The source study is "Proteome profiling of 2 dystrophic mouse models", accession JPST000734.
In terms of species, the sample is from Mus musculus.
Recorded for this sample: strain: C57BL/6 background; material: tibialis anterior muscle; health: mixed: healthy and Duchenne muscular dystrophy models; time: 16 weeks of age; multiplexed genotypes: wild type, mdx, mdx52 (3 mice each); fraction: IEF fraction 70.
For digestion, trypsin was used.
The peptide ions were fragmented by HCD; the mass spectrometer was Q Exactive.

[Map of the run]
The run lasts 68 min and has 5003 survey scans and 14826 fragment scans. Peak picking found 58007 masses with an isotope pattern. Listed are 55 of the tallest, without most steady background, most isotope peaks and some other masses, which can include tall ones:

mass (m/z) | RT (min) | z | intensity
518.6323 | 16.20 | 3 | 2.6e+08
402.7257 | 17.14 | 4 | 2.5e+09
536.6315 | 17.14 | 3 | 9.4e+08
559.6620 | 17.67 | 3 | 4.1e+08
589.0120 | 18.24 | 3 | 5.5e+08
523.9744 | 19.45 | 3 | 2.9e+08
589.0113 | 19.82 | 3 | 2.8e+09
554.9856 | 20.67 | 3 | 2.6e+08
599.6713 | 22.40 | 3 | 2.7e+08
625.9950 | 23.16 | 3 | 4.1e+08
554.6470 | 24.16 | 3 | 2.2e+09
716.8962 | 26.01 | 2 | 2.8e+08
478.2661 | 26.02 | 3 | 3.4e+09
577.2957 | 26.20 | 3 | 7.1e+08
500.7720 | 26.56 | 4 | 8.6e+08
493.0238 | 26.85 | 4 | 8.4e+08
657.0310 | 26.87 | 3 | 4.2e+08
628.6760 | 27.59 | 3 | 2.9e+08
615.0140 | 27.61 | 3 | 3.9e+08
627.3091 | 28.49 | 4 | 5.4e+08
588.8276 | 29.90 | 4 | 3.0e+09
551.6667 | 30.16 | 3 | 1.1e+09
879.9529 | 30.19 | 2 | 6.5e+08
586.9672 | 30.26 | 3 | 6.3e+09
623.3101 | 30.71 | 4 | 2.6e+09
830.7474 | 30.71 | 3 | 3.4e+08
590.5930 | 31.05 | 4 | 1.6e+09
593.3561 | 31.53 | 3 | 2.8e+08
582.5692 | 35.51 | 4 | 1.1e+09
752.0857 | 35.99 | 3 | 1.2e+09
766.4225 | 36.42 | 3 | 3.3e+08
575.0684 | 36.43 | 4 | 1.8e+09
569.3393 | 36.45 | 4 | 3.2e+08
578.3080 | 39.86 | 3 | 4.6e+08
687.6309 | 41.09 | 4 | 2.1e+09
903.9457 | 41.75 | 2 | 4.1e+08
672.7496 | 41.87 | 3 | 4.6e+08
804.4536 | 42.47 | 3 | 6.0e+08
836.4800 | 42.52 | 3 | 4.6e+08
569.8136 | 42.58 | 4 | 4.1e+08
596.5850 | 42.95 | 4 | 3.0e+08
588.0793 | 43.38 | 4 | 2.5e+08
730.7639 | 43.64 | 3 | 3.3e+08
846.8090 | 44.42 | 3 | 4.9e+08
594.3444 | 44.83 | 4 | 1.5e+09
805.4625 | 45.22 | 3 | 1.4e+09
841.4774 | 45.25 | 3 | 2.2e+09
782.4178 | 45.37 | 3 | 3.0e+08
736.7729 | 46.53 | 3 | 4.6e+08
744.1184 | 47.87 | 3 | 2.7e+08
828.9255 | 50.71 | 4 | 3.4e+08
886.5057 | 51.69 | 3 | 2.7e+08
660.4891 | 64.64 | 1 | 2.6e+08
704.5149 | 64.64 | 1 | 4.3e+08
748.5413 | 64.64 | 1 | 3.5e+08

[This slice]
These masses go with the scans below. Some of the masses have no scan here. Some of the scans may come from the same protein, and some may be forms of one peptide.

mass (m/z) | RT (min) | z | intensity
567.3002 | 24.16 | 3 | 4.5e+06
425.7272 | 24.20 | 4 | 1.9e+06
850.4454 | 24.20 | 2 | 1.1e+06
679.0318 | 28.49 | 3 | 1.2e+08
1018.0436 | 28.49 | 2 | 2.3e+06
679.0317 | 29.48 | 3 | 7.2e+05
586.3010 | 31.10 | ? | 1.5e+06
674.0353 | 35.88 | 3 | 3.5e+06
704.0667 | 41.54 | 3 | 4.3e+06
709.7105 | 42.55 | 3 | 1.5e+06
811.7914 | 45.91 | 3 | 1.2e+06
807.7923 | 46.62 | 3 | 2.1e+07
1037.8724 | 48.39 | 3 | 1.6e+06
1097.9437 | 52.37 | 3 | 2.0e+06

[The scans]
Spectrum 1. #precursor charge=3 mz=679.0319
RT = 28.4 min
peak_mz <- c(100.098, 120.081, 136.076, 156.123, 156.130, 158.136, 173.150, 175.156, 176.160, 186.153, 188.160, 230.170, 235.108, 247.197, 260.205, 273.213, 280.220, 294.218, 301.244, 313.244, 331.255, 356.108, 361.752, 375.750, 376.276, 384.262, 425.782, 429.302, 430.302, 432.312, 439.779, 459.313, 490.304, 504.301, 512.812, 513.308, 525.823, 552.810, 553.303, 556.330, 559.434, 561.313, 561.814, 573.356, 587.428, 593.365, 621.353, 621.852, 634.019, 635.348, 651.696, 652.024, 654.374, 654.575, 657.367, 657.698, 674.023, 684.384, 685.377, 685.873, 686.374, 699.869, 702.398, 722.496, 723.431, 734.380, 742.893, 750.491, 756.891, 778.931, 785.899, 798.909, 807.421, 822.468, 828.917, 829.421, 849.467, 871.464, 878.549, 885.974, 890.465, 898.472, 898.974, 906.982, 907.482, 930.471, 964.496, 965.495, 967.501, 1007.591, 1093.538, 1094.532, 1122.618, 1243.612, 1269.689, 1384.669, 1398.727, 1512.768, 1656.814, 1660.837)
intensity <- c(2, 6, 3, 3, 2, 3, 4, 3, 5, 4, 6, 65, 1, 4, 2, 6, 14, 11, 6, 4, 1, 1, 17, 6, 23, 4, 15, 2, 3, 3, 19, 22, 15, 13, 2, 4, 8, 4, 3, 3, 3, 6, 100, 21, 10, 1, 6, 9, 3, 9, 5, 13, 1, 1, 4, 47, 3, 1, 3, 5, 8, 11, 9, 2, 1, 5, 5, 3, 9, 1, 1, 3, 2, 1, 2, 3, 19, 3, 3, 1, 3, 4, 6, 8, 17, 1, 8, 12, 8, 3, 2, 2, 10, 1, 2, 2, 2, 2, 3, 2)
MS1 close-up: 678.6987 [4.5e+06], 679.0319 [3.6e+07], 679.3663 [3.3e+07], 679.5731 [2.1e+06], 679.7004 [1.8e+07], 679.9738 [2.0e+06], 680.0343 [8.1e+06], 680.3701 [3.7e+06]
Peptide: [+229.1629]-K[+229.1629]YQEDFENM[+15.9949]K[+229.1629] - secure, 99%
From: Nebulin (Neb, A0A571BF58)
Ions assigned: 376.276 -> y1 +K[+229.1629], 587.428 -> b1 +[+229.1629]-K[+229.1629], 294.218 -> b1^2, 750.491 -> b2 +Y, 375.750 -> b2^2, 878.549 -> b3 +Q, 439.779 -> b3^2, 1007.591 -> b4 +E, 504.301 -> b4^2, 1122.618 -> b5 +D, 561.814 -> b5^2, 1269.689 -> b6 +F, 635.348 -> b6^2, 1398.727 -> b7 +E, 699.869 -> b7^2, 1512.768 -> b8 +N, 756.891 -> b8^2, 459.313 -> y2-CH4SO, 573.356 -> y3-CH4SO, 702.398 -> y4-CH4SO, 849.467 -> y5-CH4SO, 964.496 -> y6-CH4SO, 1093.538 -> y7-CH4SO, 552.810 -> b5-H2O^2, 553.303 -> b5-NH3^2, 559.434 -> a1, 722.496 -> a2, 657.698 -> precursor-CH4SO^3, 120.081 -> imm. F, 136.076 -> imm. Y, 230.170 -> intact tag, 1094.532 -> y7-CH4SO M+1

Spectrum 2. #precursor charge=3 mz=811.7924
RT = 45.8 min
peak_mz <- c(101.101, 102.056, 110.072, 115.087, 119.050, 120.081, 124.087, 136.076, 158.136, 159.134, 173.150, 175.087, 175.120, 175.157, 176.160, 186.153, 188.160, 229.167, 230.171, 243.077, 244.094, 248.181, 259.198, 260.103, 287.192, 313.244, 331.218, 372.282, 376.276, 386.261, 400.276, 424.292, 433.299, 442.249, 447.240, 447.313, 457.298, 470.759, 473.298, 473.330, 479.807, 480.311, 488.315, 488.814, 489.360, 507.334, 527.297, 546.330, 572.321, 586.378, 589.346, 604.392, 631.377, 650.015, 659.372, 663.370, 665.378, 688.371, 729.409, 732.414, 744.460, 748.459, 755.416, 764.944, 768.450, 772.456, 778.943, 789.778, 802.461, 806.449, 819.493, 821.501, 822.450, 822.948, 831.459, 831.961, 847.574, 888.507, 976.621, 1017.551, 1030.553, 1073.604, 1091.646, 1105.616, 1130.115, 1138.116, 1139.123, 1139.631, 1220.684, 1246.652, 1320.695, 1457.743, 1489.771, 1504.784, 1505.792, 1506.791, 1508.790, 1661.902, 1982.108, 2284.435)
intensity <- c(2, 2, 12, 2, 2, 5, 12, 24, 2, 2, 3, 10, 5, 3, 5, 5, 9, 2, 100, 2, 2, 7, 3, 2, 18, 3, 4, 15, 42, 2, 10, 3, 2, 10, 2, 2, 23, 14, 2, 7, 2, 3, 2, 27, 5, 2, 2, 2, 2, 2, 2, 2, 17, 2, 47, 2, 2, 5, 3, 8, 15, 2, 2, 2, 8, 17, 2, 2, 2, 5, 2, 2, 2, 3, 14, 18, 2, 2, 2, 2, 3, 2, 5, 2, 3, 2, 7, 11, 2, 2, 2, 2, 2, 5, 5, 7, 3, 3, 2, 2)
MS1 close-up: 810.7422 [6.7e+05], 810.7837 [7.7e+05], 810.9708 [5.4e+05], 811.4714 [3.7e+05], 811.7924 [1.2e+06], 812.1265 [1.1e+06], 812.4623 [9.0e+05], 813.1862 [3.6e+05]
Peptide: [+229.1629]-GIGW[+15.9949]IPSGSLEDEK[+229.1629]NK[+229.1629] - probable, 90%
From: Nebulin (Neb, A0A571BF58)
Ions assigned: 376.276 -> y1 +K[+229.1629], 847.574 -> y3 +K[+229.1629]N, 424.292 -> y3^2, 976.621 -> y4 +E, 488.814 -> y4^2, 1091.646 -> y5 +D, 546.330 -> y5^2, 1220.684 -> y6 +E, 1661.902 -> y11, 831.459 -> y11^2, 1017.551 -> y14^2 +GW[+15.9949]I, 287.192 -> b1 +[+229.1629]-G, 400.276 -> b2 +I, 457.298 -> b3 +G, 659.372 -> b4 +W[+15.9949], 772.456 -> b5 +I, 1457.743 -> b12, 473.298 -> y2-NH3, 479.807 -> y4-H2O^2, 822.450 -> y11-H2O^2, 822.948 -> y11-NH3^2, 259.198 -> a1, 372.282 -> a2, 631.377 -> a4, 744.460 -> a5, 102.056 -> imm. E, 230.171 -> intact tag, 831.961 -> y11^2 M+1

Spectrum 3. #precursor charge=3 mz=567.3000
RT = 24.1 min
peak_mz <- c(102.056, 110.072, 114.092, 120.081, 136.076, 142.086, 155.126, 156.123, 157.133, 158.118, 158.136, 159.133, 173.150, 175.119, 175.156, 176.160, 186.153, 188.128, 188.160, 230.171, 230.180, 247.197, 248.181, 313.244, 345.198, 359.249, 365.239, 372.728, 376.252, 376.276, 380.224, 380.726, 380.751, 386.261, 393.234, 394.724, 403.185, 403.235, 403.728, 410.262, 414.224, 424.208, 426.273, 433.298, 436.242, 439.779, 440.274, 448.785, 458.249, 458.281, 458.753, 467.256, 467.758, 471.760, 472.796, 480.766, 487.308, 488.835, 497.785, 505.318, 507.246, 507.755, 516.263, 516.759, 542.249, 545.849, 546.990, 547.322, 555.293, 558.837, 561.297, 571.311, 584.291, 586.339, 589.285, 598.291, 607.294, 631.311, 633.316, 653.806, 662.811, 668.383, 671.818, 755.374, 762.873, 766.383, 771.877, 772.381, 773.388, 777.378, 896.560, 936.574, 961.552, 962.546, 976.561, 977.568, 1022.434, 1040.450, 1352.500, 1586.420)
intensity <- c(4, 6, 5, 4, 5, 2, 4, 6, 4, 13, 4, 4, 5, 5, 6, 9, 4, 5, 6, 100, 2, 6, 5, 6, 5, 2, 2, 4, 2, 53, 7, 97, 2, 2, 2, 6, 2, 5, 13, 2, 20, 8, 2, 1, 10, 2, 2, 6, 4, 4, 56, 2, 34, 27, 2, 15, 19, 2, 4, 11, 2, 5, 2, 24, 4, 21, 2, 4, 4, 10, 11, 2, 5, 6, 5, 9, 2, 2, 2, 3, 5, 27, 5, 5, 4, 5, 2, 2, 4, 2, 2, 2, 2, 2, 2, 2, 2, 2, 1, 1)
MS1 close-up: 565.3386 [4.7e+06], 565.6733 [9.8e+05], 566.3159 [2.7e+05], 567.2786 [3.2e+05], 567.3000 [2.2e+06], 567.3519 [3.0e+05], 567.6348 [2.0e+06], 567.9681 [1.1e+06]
Peptide: [+229.1629]-YK[+229.1629]EDYEK[+229.1629] plus a calcium ion in place of two protons (+37.947 Da), site not determined - probable, 90%
From: Nebulin (Neb, A0A571BF58)
Ions assigned: 376.276 -> y1 +K[+229.1629], 505.318 -> y2 +E, 668.383 -> y3 +Y, 393.234 -> b1 +[+229.1629]-Y, 440.274 -> b3^2 +K[+229.1629]E, 516.759 -> b4^2 +D[+37.9469], 598.291 -> b5^2 +Y, 662.811 -> b6^2 +E, 359.249 -> y1-NH3, 487.308 -> y2-H2O, 507.755 -> b4-H2O^2, 589.285 -> b5-H2O^2, 653.806 -> b6-H2O^2, 365.239 -> a1, 561.297 -> precursor-H2O^3, 102.056 -> imm. E, 136.076 -> imm. Y, 230.171 -> intact tag

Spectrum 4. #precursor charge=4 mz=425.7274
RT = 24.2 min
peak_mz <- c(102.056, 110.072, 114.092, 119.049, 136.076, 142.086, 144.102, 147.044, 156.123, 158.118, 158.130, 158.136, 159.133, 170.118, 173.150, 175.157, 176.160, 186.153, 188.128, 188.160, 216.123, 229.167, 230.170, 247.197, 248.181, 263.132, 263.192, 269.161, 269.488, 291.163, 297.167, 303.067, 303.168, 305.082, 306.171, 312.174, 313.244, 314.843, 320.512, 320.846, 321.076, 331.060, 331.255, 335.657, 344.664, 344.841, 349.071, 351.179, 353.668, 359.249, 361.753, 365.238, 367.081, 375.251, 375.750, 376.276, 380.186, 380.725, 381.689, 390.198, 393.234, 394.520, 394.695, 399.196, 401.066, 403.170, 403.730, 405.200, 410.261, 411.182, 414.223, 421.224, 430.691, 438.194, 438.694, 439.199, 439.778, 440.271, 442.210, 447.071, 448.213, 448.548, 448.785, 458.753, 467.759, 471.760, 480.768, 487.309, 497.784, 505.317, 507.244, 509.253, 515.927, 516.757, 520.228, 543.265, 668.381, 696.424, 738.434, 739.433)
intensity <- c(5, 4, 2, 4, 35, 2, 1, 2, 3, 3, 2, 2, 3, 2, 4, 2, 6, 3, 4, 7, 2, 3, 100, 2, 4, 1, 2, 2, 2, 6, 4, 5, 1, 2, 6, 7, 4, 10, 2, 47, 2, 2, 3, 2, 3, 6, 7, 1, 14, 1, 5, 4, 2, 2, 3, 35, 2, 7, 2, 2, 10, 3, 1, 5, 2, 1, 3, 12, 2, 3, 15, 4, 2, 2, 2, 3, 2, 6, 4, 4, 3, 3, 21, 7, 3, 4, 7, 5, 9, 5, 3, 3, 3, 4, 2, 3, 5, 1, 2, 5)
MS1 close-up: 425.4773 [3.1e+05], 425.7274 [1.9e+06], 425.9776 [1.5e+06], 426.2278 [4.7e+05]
Same neutral mass as scan 3, at another charge and at about the same time. A modification may sit on another residue here, which would move the fragments between the two sites. The peaks in common include that scan's b1, b3^2 and y1.
Peptide: [+229.1629]-YK[+229.1629]EDYEK[+229.1629] with a calcium ion in place of two protons (+37.947 Da); the site is not settled - probable, 90%
From: Nebulin (Neb, A0A571BF58)
Ions assigned: 376.276 -> y1 +K[+229.1629], 543.265 -> y2 +E[+37.9469], 353.668 -> y3^2 +Y, 411.182 -> y4^2 +D, 393.234 -> b1 +[+229.1629]-Y, 375.750 -> b2^2 +K[+229.1629], 440.271 -> b3^2 +E, 497.784 -> b4^2 +D, 359.249 -> y1-NH3, 263.132 -> y2-H2O^2, 344.664 -> y3-H2O^2, 365.238 -> a1, 421.224 -> precursor-H2O^4, 102.056 -> imm. E, 136.076 -> imm. Y, 230.170 -> intact tag

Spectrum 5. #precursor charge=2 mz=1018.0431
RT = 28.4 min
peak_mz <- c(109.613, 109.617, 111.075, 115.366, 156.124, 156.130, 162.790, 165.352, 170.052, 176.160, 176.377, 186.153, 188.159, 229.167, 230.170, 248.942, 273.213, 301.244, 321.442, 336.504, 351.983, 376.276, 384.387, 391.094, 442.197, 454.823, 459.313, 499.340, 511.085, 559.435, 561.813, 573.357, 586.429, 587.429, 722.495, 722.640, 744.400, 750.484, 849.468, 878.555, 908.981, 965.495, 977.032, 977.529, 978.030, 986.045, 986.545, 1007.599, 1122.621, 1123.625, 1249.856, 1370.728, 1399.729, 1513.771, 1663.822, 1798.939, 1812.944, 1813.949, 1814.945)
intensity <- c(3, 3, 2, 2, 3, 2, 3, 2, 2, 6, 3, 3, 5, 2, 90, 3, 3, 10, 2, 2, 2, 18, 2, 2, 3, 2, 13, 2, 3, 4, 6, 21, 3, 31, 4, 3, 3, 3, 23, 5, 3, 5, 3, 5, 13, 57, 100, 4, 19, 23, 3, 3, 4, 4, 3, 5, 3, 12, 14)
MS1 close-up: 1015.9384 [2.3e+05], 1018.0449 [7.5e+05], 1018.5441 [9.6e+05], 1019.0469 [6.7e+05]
Same neutral mass as scan 1, at another charge and at about the same time. Shared peaks include scan 1's b1, b2, b3, b4, b5, b5^2 and y1.
Peptide: [+229.1629]-K[+229.1629]YQEDFENM[+15.9949]K[+229.1629] - secure, 98%
From: Nebulin (Neb, A0A571BF58)
Ions assigned: 376.276 -> y1 +K[+229.1629], 587.429 -> b1 +[+229.1629]-K[+229.1629], 750.484 -> b2 +Y, 878.555 -> b3 +Q, 1007.599 -> b4 +E, 1122.621 -> b5 +D, 561.813 -> b5^2, 459.313 -> y2-CH4SO, 573.357 -> y3-CH4SO, 849.468 -> y5-CH4SO, 559.435 -> a1, 722.495 -> a2, 986.045 -> precursor-CH4SO^2, 230.170 -> intact tag, 986.545 -> precursor-CH4SO^2 M+1, 1123.625 -> b5 M+1

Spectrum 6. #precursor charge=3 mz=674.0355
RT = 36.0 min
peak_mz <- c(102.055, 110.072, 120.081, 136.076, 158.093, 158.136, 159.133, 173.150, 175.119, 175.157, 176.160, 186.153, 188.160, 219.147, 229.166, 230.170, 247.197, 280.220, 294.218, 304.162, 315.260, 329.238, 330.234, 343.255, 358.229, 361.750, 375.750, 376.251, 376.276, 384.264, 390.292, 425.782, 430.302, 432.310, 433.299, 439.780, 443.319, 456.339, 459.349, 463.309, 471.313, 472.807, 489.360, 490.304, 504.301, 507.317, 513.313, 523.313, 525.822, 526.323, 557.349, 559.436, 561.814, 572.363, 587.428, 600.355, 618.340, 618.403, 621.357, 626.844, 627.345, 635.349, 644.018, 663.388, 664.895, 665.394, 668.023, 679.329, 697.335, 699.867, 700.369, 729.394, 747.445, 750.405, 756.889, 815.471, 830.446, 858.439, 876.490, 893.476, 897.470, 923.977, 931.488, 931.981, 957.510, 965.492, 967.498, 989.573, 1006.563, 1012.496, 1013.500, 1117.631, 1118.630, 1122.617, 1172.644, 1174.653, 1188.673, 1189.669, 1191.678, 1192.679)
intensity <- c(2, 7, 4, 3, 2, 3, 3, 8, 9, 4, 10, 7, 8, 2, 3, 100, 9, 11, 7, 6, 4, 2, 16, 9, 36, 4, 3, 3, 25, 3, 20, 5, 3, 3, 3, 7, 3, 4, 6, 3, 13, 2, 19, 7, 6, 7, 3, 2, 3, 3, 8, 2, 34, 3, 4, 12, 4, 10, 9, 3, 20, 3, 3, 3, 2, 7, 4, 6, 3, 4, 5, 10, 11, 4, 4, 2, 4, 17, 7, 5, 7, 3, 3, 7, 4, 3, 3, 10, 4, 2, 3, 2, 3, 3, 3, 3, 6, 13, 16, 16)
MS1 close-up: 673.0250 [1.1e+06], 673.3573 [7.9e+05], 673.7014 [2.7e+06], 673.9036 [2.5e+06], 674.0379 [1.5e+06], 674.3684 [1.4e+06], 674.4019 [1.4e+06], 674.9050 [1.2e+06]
Peptide: [+229.1629]-K[+229.1629]YQEDFENMK[+229.1629] selected as M+1 - secure, 99%
From: Nebulin (Neb, A0A571BF58)
Ions assigned: 376.276 -> y1 +K[+229.1629], 507.317 -> y2 +M, 621.357 -> y3 +N, 750.405 -> y4 +E, 897.470 -> y5 +F, 1012.496 -> y6 +D, 587.428 -> b1 +[+229.1629]-K[+229.1629], 294.218 -> b1^2, 375.750 -> b2^2 +Y, 439.780 -> b3^2 +Q, 504.301 -> b4^2 +E, 1122.617 -> b5 +D, 561.814 -> b5^2, 635.349 -> b6^2 +F, 699.867 -> b7^2 +E, 756.889 -> b8^2 +N, 559.436 -> a1, 668.023 -> precursor-NH3^3, 102.055 -> imm. E, 120.081 -> imm. F, 136.076 -> imm. Y, 230.170 -> intact tag, 376.251 -> b2^2 M+1, 700.369 -> b7^2 M+1, 1013.500 -> y6 M+1

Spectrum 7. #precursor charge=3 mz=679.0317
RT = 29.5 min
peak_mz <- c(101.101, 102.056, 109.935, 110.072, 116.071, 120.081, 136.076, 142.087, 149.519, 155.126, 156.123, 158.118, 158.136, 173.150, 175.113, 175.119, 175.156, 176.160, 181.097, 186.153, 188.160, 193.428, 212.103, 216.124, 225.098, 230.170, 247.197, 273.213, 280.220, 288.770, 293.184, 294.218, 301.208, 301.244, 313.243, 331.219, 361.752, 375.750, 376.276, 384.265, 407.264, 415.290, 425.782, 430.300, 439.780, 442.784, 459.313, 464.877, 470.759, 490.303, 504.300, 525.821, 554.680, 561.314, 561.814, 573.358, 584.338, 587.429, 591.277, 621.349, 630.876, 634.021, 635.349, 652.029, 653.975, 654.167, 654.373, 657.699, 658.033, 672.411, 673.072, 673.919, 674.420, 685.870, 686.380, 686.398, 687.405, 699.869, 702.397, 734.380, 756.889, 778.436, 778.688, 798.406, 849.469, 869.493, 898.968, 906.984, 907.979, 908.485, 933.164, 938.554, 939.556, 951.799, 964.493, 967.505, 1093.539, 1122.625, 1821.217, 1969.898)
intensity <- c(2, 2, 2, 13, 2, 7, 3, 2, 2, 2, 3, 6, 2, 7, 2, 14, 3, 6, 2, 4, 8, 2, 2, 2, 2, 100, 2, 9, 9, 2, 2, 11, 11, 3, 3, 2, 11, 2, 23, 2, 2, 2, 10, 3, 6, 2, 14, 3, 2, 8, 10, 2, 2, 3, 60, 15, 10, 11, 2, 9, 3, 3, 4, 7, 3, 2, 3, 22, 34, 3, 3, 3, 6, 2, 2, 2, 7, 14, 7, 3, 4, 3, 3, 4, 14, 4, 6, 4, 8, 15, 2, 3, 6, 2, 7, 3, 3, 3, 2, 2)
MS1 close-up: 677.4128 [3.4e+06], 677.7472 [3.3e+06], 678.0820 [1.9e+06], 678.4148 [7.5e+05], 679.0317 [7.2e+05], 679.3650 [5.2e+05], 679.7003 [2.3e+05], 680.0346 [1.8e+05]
The same precursor as scan 1. The peaks in common include that scan's b3^2, b4^2, b5, b5^2, b6^2, b7^2, b8^2 and y1.
Peptide: [+229.1629]-K[+229.1629]YQEDFENM[+15.9949]K[+229.1629] - secure, 99%
From: Nebulin (Neb, A0A571BF58)
Ions assigned: 376.276 -> y1 +K[+229.1629], 587.429 -> b1 +[+229.1629]-K[+229.1629], 294.218 -> b1^2, 375.750 -> b2^2 +Y, 439.780 -> b3^2 +Q, 504.300 -> b4^2 +E, 1122.625 -> b5 +D, 561.814 -> b5^2, 635.349 -> b6^2 +F, 699.869 -> b7^2 +E, 756.889 -> b8^2 +N, 459.313 -> y2-CH4SO, 573.358 -> y3-CH4SO, 702.397 -> y4-CH4SO, 849.469 -> y5-CH4SO, 964.493 -> y6-CH4SO, 1093.539 -> y7-CH4SO, 657.699 -> precursor-CH4SO^3, 102.056 -> imm. E, 120.081 -> imm. F, 136.076 -> imm. Y, 230.170 -> intact tag, 658.033 -> precursor-CH4SO^3 M+1

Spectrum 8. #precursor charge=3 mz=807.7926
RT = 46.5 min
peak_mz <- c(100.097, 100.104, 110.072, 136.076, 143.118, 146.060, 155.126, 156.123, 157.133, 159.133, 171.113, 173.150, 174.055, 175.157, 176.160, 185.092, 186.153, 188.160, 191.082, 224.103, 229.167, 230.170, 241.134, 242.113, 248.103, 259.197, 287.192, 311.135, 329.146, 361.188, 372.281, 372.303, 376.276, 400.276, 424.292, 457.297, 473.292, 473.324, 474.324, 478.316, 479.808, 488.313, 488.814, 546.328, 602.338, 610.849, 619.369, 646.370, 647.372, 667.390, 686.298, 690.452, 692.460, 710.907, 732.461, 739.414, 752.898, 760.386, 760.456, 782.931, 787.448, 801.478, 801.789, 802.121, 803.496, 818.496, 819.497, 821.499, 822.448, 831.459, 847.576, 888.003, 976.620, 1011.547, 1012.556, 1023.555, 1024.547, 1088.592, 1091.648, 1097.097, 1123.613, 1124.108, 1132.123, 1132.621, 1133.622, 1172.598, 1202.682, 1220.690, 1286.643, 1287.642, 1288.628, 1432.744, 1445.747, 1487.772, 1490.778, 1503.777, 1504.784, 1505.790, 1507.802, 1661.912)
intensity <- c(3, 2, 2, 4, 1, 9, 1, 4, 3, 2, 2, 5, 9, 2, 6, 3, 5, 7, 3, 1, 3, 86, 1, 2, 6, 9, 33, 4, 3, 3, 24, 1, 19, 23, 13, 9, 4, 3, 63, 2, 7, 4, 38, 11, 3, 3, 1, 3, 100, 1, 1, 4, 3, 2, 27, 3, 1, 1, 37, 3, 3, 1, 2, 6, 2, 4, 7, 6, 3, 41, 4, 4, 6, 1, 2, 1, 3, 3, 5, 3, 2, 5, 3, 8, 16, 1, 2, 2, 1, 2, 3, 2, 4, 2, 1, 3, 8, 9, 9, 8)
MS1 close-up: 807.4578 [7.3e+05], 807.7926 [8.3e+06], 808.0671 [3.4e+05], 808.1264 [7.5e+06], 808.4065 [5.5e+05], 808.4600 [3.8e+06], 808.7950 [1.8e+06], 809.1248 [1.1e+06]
Compared with scan 2, the neutral mass is about 12.00 Da lighter. Shared peaks include scan 2's y3^2, y4, y4^2, y5, y5^2, y6, y11 and y11^2. Shifted by that mass, divided by the ion's charge: that scan's b4 to 647.372, b5 to 760.456, b12 to 1445.747, y14^2 to 1011.547.
Peptide: [+229.1629]-GIGW[+3.9949]IPSGSLEDEK[+229.1629]NK[+229.1629] - probable, 90%
From: Nebulin (Neb, A0A571BF58)
Ions assigned: 376.276 -> y1 +K[+229.1629], 847.576 -> y3 +K[+229.1629]N, 424.292 -> y3^2, 976.620 -> y4 +E, 488.814 -> y4^2, 1091.648 -> y5 +D, 546.328 -> y5^2, 1220.690 -> y6 +E, 610.849 -> y6^2, 667.390 -> y7^2 +L, 710.907 -> y8^2 +S, 739.414 -> y9^2 +G, 782.931 -> y10^2 +S, 1661.912 -> y11 +P, 831.459 -> y11^2, 888.003 -> y12^2 +I, 1011.547 -> y14^2 +GW[+3.9949], 287.192 -> b1 +[+229.1629]-G, 400.276 -> b2 +I, 457.297 -> b3 +G, 647.372 -> b4 +W[+3.9949], 760.456 -> b5 +I, 1088.592 -> b9, 1445.747 -> b12 +LED, 1023.555 -> b15^2 +EK[+229.1629]N, 473.292 -> y2-NH3, 479.808 -> y4-H2O^2, 1202.682 -> y6-H2O, 602.338 -> y6-NH3^2, 822.448 -> y11-H2O^2, 259.197 -> a1, 372.281 -> a2, 732.461 -> a5, 801.789 -> precursor-H2O^3, 802.121 -> precursor-NH3^3, 143.118 -> int. IG-CO, 171.113 -> int. IG, 185.092 -> int. PS, 224.103 -> int. PSG-H2O, 242.113 -> int. PSG, 248.103 -> int. GW[+3.9949], 329.146 -> int. PSGS, 361.188 -> int. IGW[+3.9949], 230.170 -> intact tag

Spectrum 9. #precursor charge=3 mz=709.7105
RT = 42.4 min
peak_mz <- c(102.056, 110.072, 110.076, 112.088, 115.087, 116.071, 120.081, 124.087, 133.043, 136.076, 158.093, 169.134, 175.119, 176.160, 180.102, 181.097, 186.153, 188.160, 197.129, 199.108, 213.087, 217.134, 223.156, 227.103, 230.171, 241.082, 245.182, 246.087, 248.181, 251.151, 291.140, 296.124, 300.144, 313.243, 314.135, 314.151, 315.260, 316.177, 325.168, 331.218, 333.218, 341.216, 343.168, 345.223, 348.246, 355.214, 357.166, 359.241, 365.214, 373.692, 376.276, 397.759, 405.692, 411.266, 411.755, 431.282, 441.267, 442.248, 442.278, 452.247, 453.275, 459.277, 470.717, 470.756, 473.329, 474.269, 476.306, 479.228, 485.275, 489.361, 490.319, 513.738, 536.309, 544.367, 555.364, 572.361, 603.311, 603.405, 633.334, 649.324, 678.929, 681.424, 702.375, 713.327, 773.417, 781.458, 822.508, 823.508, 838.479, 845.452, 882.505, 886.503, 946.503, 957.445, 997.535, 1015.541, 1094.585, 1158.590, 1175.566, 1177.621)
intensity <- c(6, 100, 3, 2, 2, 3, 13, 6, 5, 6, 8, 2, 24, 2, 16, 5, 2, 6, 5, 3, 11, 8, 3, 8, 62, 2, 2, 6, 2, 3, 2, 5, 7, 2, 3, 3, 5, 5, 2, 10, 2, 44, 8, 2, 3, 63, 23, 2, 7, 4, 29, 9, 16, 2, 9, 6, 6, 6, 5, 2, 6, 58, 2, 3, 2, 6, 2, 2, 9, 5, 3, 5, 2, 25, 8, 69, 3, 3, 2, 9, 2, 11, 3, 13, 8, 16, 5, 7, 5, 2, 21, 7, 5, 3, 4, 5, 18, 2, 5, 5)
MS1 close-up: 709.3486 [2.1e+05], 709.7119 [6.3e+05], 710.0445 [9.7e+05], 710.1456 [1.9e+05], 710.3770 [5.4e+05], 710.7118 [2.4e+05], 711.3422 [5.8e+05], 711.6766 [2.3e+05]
Peptide: [+229.1629]-TQIHIM[+15.9949]PDTPEIM[+15.9949]LAR - secure, 99%
From: Nebulin (Neb, A0A571BF58)
Ions assigned: 175.119 -> y1 +R, 359.241 -> y3 +LA, 845.452 -> y7, 946.503 -> y8 +T, 1158.590 -> y10 +PD, 331.218 -> b1 +[+229.1629]-T, 459.277 -> b2 +Q, 572.361 -> b3 +I, 355.214 -> b4^2 +H, 822.508 -> b5 +I, 411.755 -> b5^2, 485.275 -> b6^2 +M[+15.9949], 158.093 -> y1-NH3, 442.278 -> y4-CH4SO, 555.364 -> y5-CH4SO, 781.458 -> y7-CH4SO, 882.505 -> y8-CH4SO, 997.535 -> y9-CH4SO, 1094.585 -> y10-CH4SO, 441.267 -> b2-H2O, 442.248 -> b2-NH3, 431.282 -> a2, 544.367 -> a3, 181.097 -> int. TP-H2O, 199.108 -> int. TP, 213.087 -> int. PD, 223.156 -> int. IH-CO, 227.103 -> int. PE, 251.151 -> int. IH, 296.124 -> int. PDT-H2O, 314.135 -> int. PDT, 102.056 -> imm. E, 110.072 -> imm. H, 112.088 -> imm. R-NH3, 230.171 -> intact tag

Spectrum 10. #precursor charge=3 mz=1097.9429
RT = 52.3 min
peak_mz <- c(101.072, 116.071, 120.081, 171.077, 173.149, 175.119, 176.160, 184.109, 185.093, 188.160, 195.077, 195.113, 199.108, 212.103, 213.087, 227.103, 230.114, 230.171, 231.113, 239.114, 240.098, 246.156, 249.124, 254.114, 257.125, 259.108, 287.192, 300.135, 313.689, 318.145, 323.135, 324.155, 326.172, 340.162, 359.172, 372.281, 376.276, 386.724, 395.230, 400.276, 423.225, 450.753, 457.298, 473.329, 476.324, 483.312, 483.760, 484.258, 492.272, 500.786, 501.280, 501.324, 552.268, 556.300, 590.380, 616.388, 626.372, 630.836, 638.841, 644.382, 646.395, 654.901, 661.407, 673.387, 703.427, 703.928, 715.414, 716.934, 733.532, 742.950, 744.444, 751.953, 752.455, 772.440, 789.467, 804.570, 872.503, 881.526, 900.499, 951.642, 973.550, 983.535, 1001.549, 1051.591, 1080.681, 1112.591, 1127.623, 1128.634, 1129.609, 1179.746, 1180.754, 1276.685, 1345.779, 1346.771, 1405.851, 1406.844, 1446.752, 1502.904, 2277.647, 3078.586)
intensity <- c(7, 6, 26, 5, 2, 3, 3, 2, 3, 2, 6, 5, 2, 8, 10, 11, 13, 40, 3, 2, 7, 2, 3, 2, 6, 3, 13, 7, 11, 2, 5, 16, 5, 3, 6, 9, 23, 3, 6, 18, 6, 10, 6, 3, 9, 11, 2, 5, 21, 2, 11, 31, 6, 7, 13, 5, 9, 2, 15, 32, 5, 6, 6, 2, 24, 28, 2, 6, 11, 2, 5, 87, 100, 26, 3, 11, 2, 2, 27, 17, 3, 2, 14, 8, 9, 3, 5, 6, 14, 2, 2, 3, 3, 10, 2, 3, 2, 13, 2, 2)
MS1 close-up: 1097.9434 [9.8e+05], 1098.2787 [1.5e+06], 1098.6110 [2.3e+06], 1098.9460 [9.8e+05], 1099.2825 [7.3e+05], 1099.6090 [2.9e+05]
Peptide: [+229.1629]-GLTE[+14.0157]QQTQFTSLPDPPEVEFAK[+229.1629]K[+229.1629] - probable, 90%
From: Nebulin (Neb, A0A571BF58)
Ions assigned: 376.276 -> y1 +K[+229.1629], 733.532 -> y2 +K[+229.1629], 804.570 -> y3 +A, 951.642 -> y4 +F, 476.324 -> y4^2, 1080.681 -> y5 +E, 1179.746 -> y6 +V, 590.380 -> y6^2, 654.901 -> y7^2 +E, 1405.851 -> y8 +P, 703.427 -> y8^2, 1502.904 -> y9 +P, 751.953 -> y9^2, 287.192 -> b1 +[+229.1629]-G, 400.276 -> b2 +L, 501.324 -> b3 +T, 644.382 -> b4 +E[+14.0157], 772.440 -> b5 +Q, 900.499 -> b6 +Q, 1001.549 -> b7 +T, 1129.609 -> b8 +Q, 1276.685 -> b9 +F, 742.950 -> y9-H2O^2, 483.312 -> b3-H2O, 626.372 -> b4-H2O, 983.535 -> b7-H2O, 1112.591 -> b8-NH3, 372.281 -> a2, 473.329 -> a3, 616.388 -> a4, 744.444 -> a5, 872.503 -> a6, 973.550 -> a7, 185.093 -> int. PD-CO, 195.113 -> int. PP, 199.108 -> int. PE-CO, 212.103 -> int. QT-H2O, 213.087 -> int. PD, 227.103 -> int. PE, 230.114 -> int. QT, 231.113 -> int. FT-H2O, 249.124 -> int. FT, 257.125 -> int. QQ, 324.155 -> int. PPE, 326.172 -> int. LPD, 423.225 -> int. LPDP, 552.268 -> int. PPEVE, 101.072 -> imm. Q, 120.081 -> imm. F, 230.171 -> intact tag, 703.928 -> y8^2 M+1, 752.455 -> y9^2 M+1, 1180.754 -> y6 M+1, 1406.844 -> y8 M+1

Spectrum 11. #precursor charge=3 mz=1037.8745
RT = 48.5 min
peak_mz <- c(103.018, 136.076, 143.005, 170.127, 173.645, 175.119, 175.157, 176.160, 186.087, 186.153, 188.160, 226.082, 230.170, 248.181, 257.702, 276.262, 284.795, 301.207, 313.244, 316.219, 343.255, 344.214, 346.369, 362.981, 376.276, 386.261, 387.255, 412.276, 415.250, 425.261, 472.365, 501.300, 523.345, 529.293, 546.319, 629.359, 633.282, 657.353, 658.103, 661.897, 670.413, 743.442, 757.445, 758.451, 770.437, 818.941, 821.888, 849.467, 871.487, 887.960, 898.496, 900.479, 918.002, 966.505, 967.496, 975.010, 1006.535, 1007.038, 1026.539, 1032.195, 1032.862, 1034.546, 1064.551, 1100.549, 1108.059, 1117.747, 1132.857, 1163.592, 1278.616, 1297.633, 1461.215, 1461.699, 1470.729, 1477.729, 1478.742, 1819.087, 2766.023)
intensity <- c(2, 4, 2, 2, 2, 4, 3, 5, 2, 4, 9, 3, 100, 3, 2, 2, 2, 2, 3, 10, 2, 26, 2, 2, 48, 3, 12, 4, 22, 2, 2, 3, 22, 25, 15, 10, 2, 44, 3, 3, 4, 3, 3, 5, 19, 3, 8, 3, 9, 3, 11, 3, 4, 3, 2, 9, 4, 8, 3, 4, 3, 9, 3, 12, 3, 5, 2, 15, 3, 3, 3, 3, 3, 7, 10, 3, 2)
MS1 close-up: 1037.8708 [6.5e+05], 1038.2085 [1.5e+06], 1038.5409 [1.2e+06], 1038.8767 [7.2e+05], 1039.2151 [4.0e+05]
Peptide: [+229.1629]-NANQIQSDNVYK[+229.1629]DEYNSFFK[+229.1629] - secure, 99%
From: Nebulin (Neb, A0A571BF58)
Ions assigned: 376.276 -> y1 +K[+229.1629], 523.345 -> y2 +F, 670.413 -> y3 +F, 757.445 -> y4 +S, 871.487 -> y5 +N, 1034.546 -> y6 +Y, 1163.592 -> y7 +E, 1278.616 -> y8 +D, 1006.535 -> y12^2, 344.214 -> b1 +[+229.1629]-N, 415.250 -> b2 +A, 529.293 -> b3 +N, 657.353 -> b4 +Q, 770.437 -> b5 +I, 898.496 -> b6 +Q, 1100.549 -> b8 +SD, 975.010 -> b13^2, 966.505 -> b13-NH3^2, 316.219 -> a1, 387.255 -> a2, 501.300 -> a3, 629.359 -> a4, 1032.195 -> precursor-NH3^3, 186.087 -> int. AN, 136.076 -> imm. Y, 230.170 -> intact tag, 1007.038 -> y12^2 M+1

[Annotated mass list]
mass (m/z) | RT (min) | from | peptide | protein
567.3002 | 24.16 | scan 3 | [+229.1629]-YK[+229.1629]EDYEK[+229.1629], carrying a calcium ion in place of two protons (+37.947 Da) at an undetermined site | Neb
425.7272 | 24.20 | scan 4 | [+229.1629]-YK[+229.1629]EDYEK[+229.1629] and a calcium ion in place of two protons (+37.947 Da), position not fixed by the fragments | Neb
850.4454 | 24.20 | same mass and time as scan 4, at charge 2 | [+229.1629]-YK[+229.1629]EDYEK[+229.1629] with a calcium ion in place of two protons (+37.947 Da) (unlocalised) | Neb
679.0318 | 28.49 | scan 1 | [+229.1629]-K[+229.1629]YQEDFENM[+15.9949]K[+229.1629] | Neb
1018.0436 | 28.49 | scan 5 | [+229.1629]-K[+229.1629]YQEDFENM[+15.9949]K[+229.1629] | Neb
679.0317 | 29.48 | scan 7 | [+229.1629]-K[+229.1629]YQEDFENM[+15.9949]K[+229.1629] | Neb
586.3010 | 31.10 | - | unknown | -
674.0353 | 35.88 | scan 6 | [+229.1629]-K[+229.1629]YQEDFENMK[+229.1629] selected as M+1 | Neb
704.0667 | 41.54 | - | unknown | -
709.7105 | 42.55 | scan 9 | [+229.1629]-TQIHIM[+15.9949]PDTPEIM[+15.9949]LAR | Neb
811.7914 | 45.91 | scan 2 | [+229.1629]-GIGW[+15.9949]IPSGSLEDEK[+229.1629]NK[+229.1629] | Neb
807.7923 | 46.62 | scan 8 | [+229.1629]-GIGW[+3.9949]IPSGSLEDEK[+229.1629]NK[+229.1629] | Neb
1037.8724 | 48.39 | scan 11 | [+229.1629]-NANQIQSDNVYK[+229.1629]DEYNSFFK[+229.1629] | Neb
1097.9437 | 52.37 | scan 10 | [+229.1629]-GLTE[+14.0157]QQTQFTSLPDPPEVEFAK[+229.1629]K[+229.1629] | Neb

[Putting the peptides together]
- Scans 1, 2, 3, 4, 5, 6, 7, 8, 9, 10 and 11: 6 peptides of Nebulin (Neb, A0A571BF58). These scans cover residues 240-262, 272-278, 306-315, 1421-1440, 2659-2674 and 2970-2985 of its 7523 residues.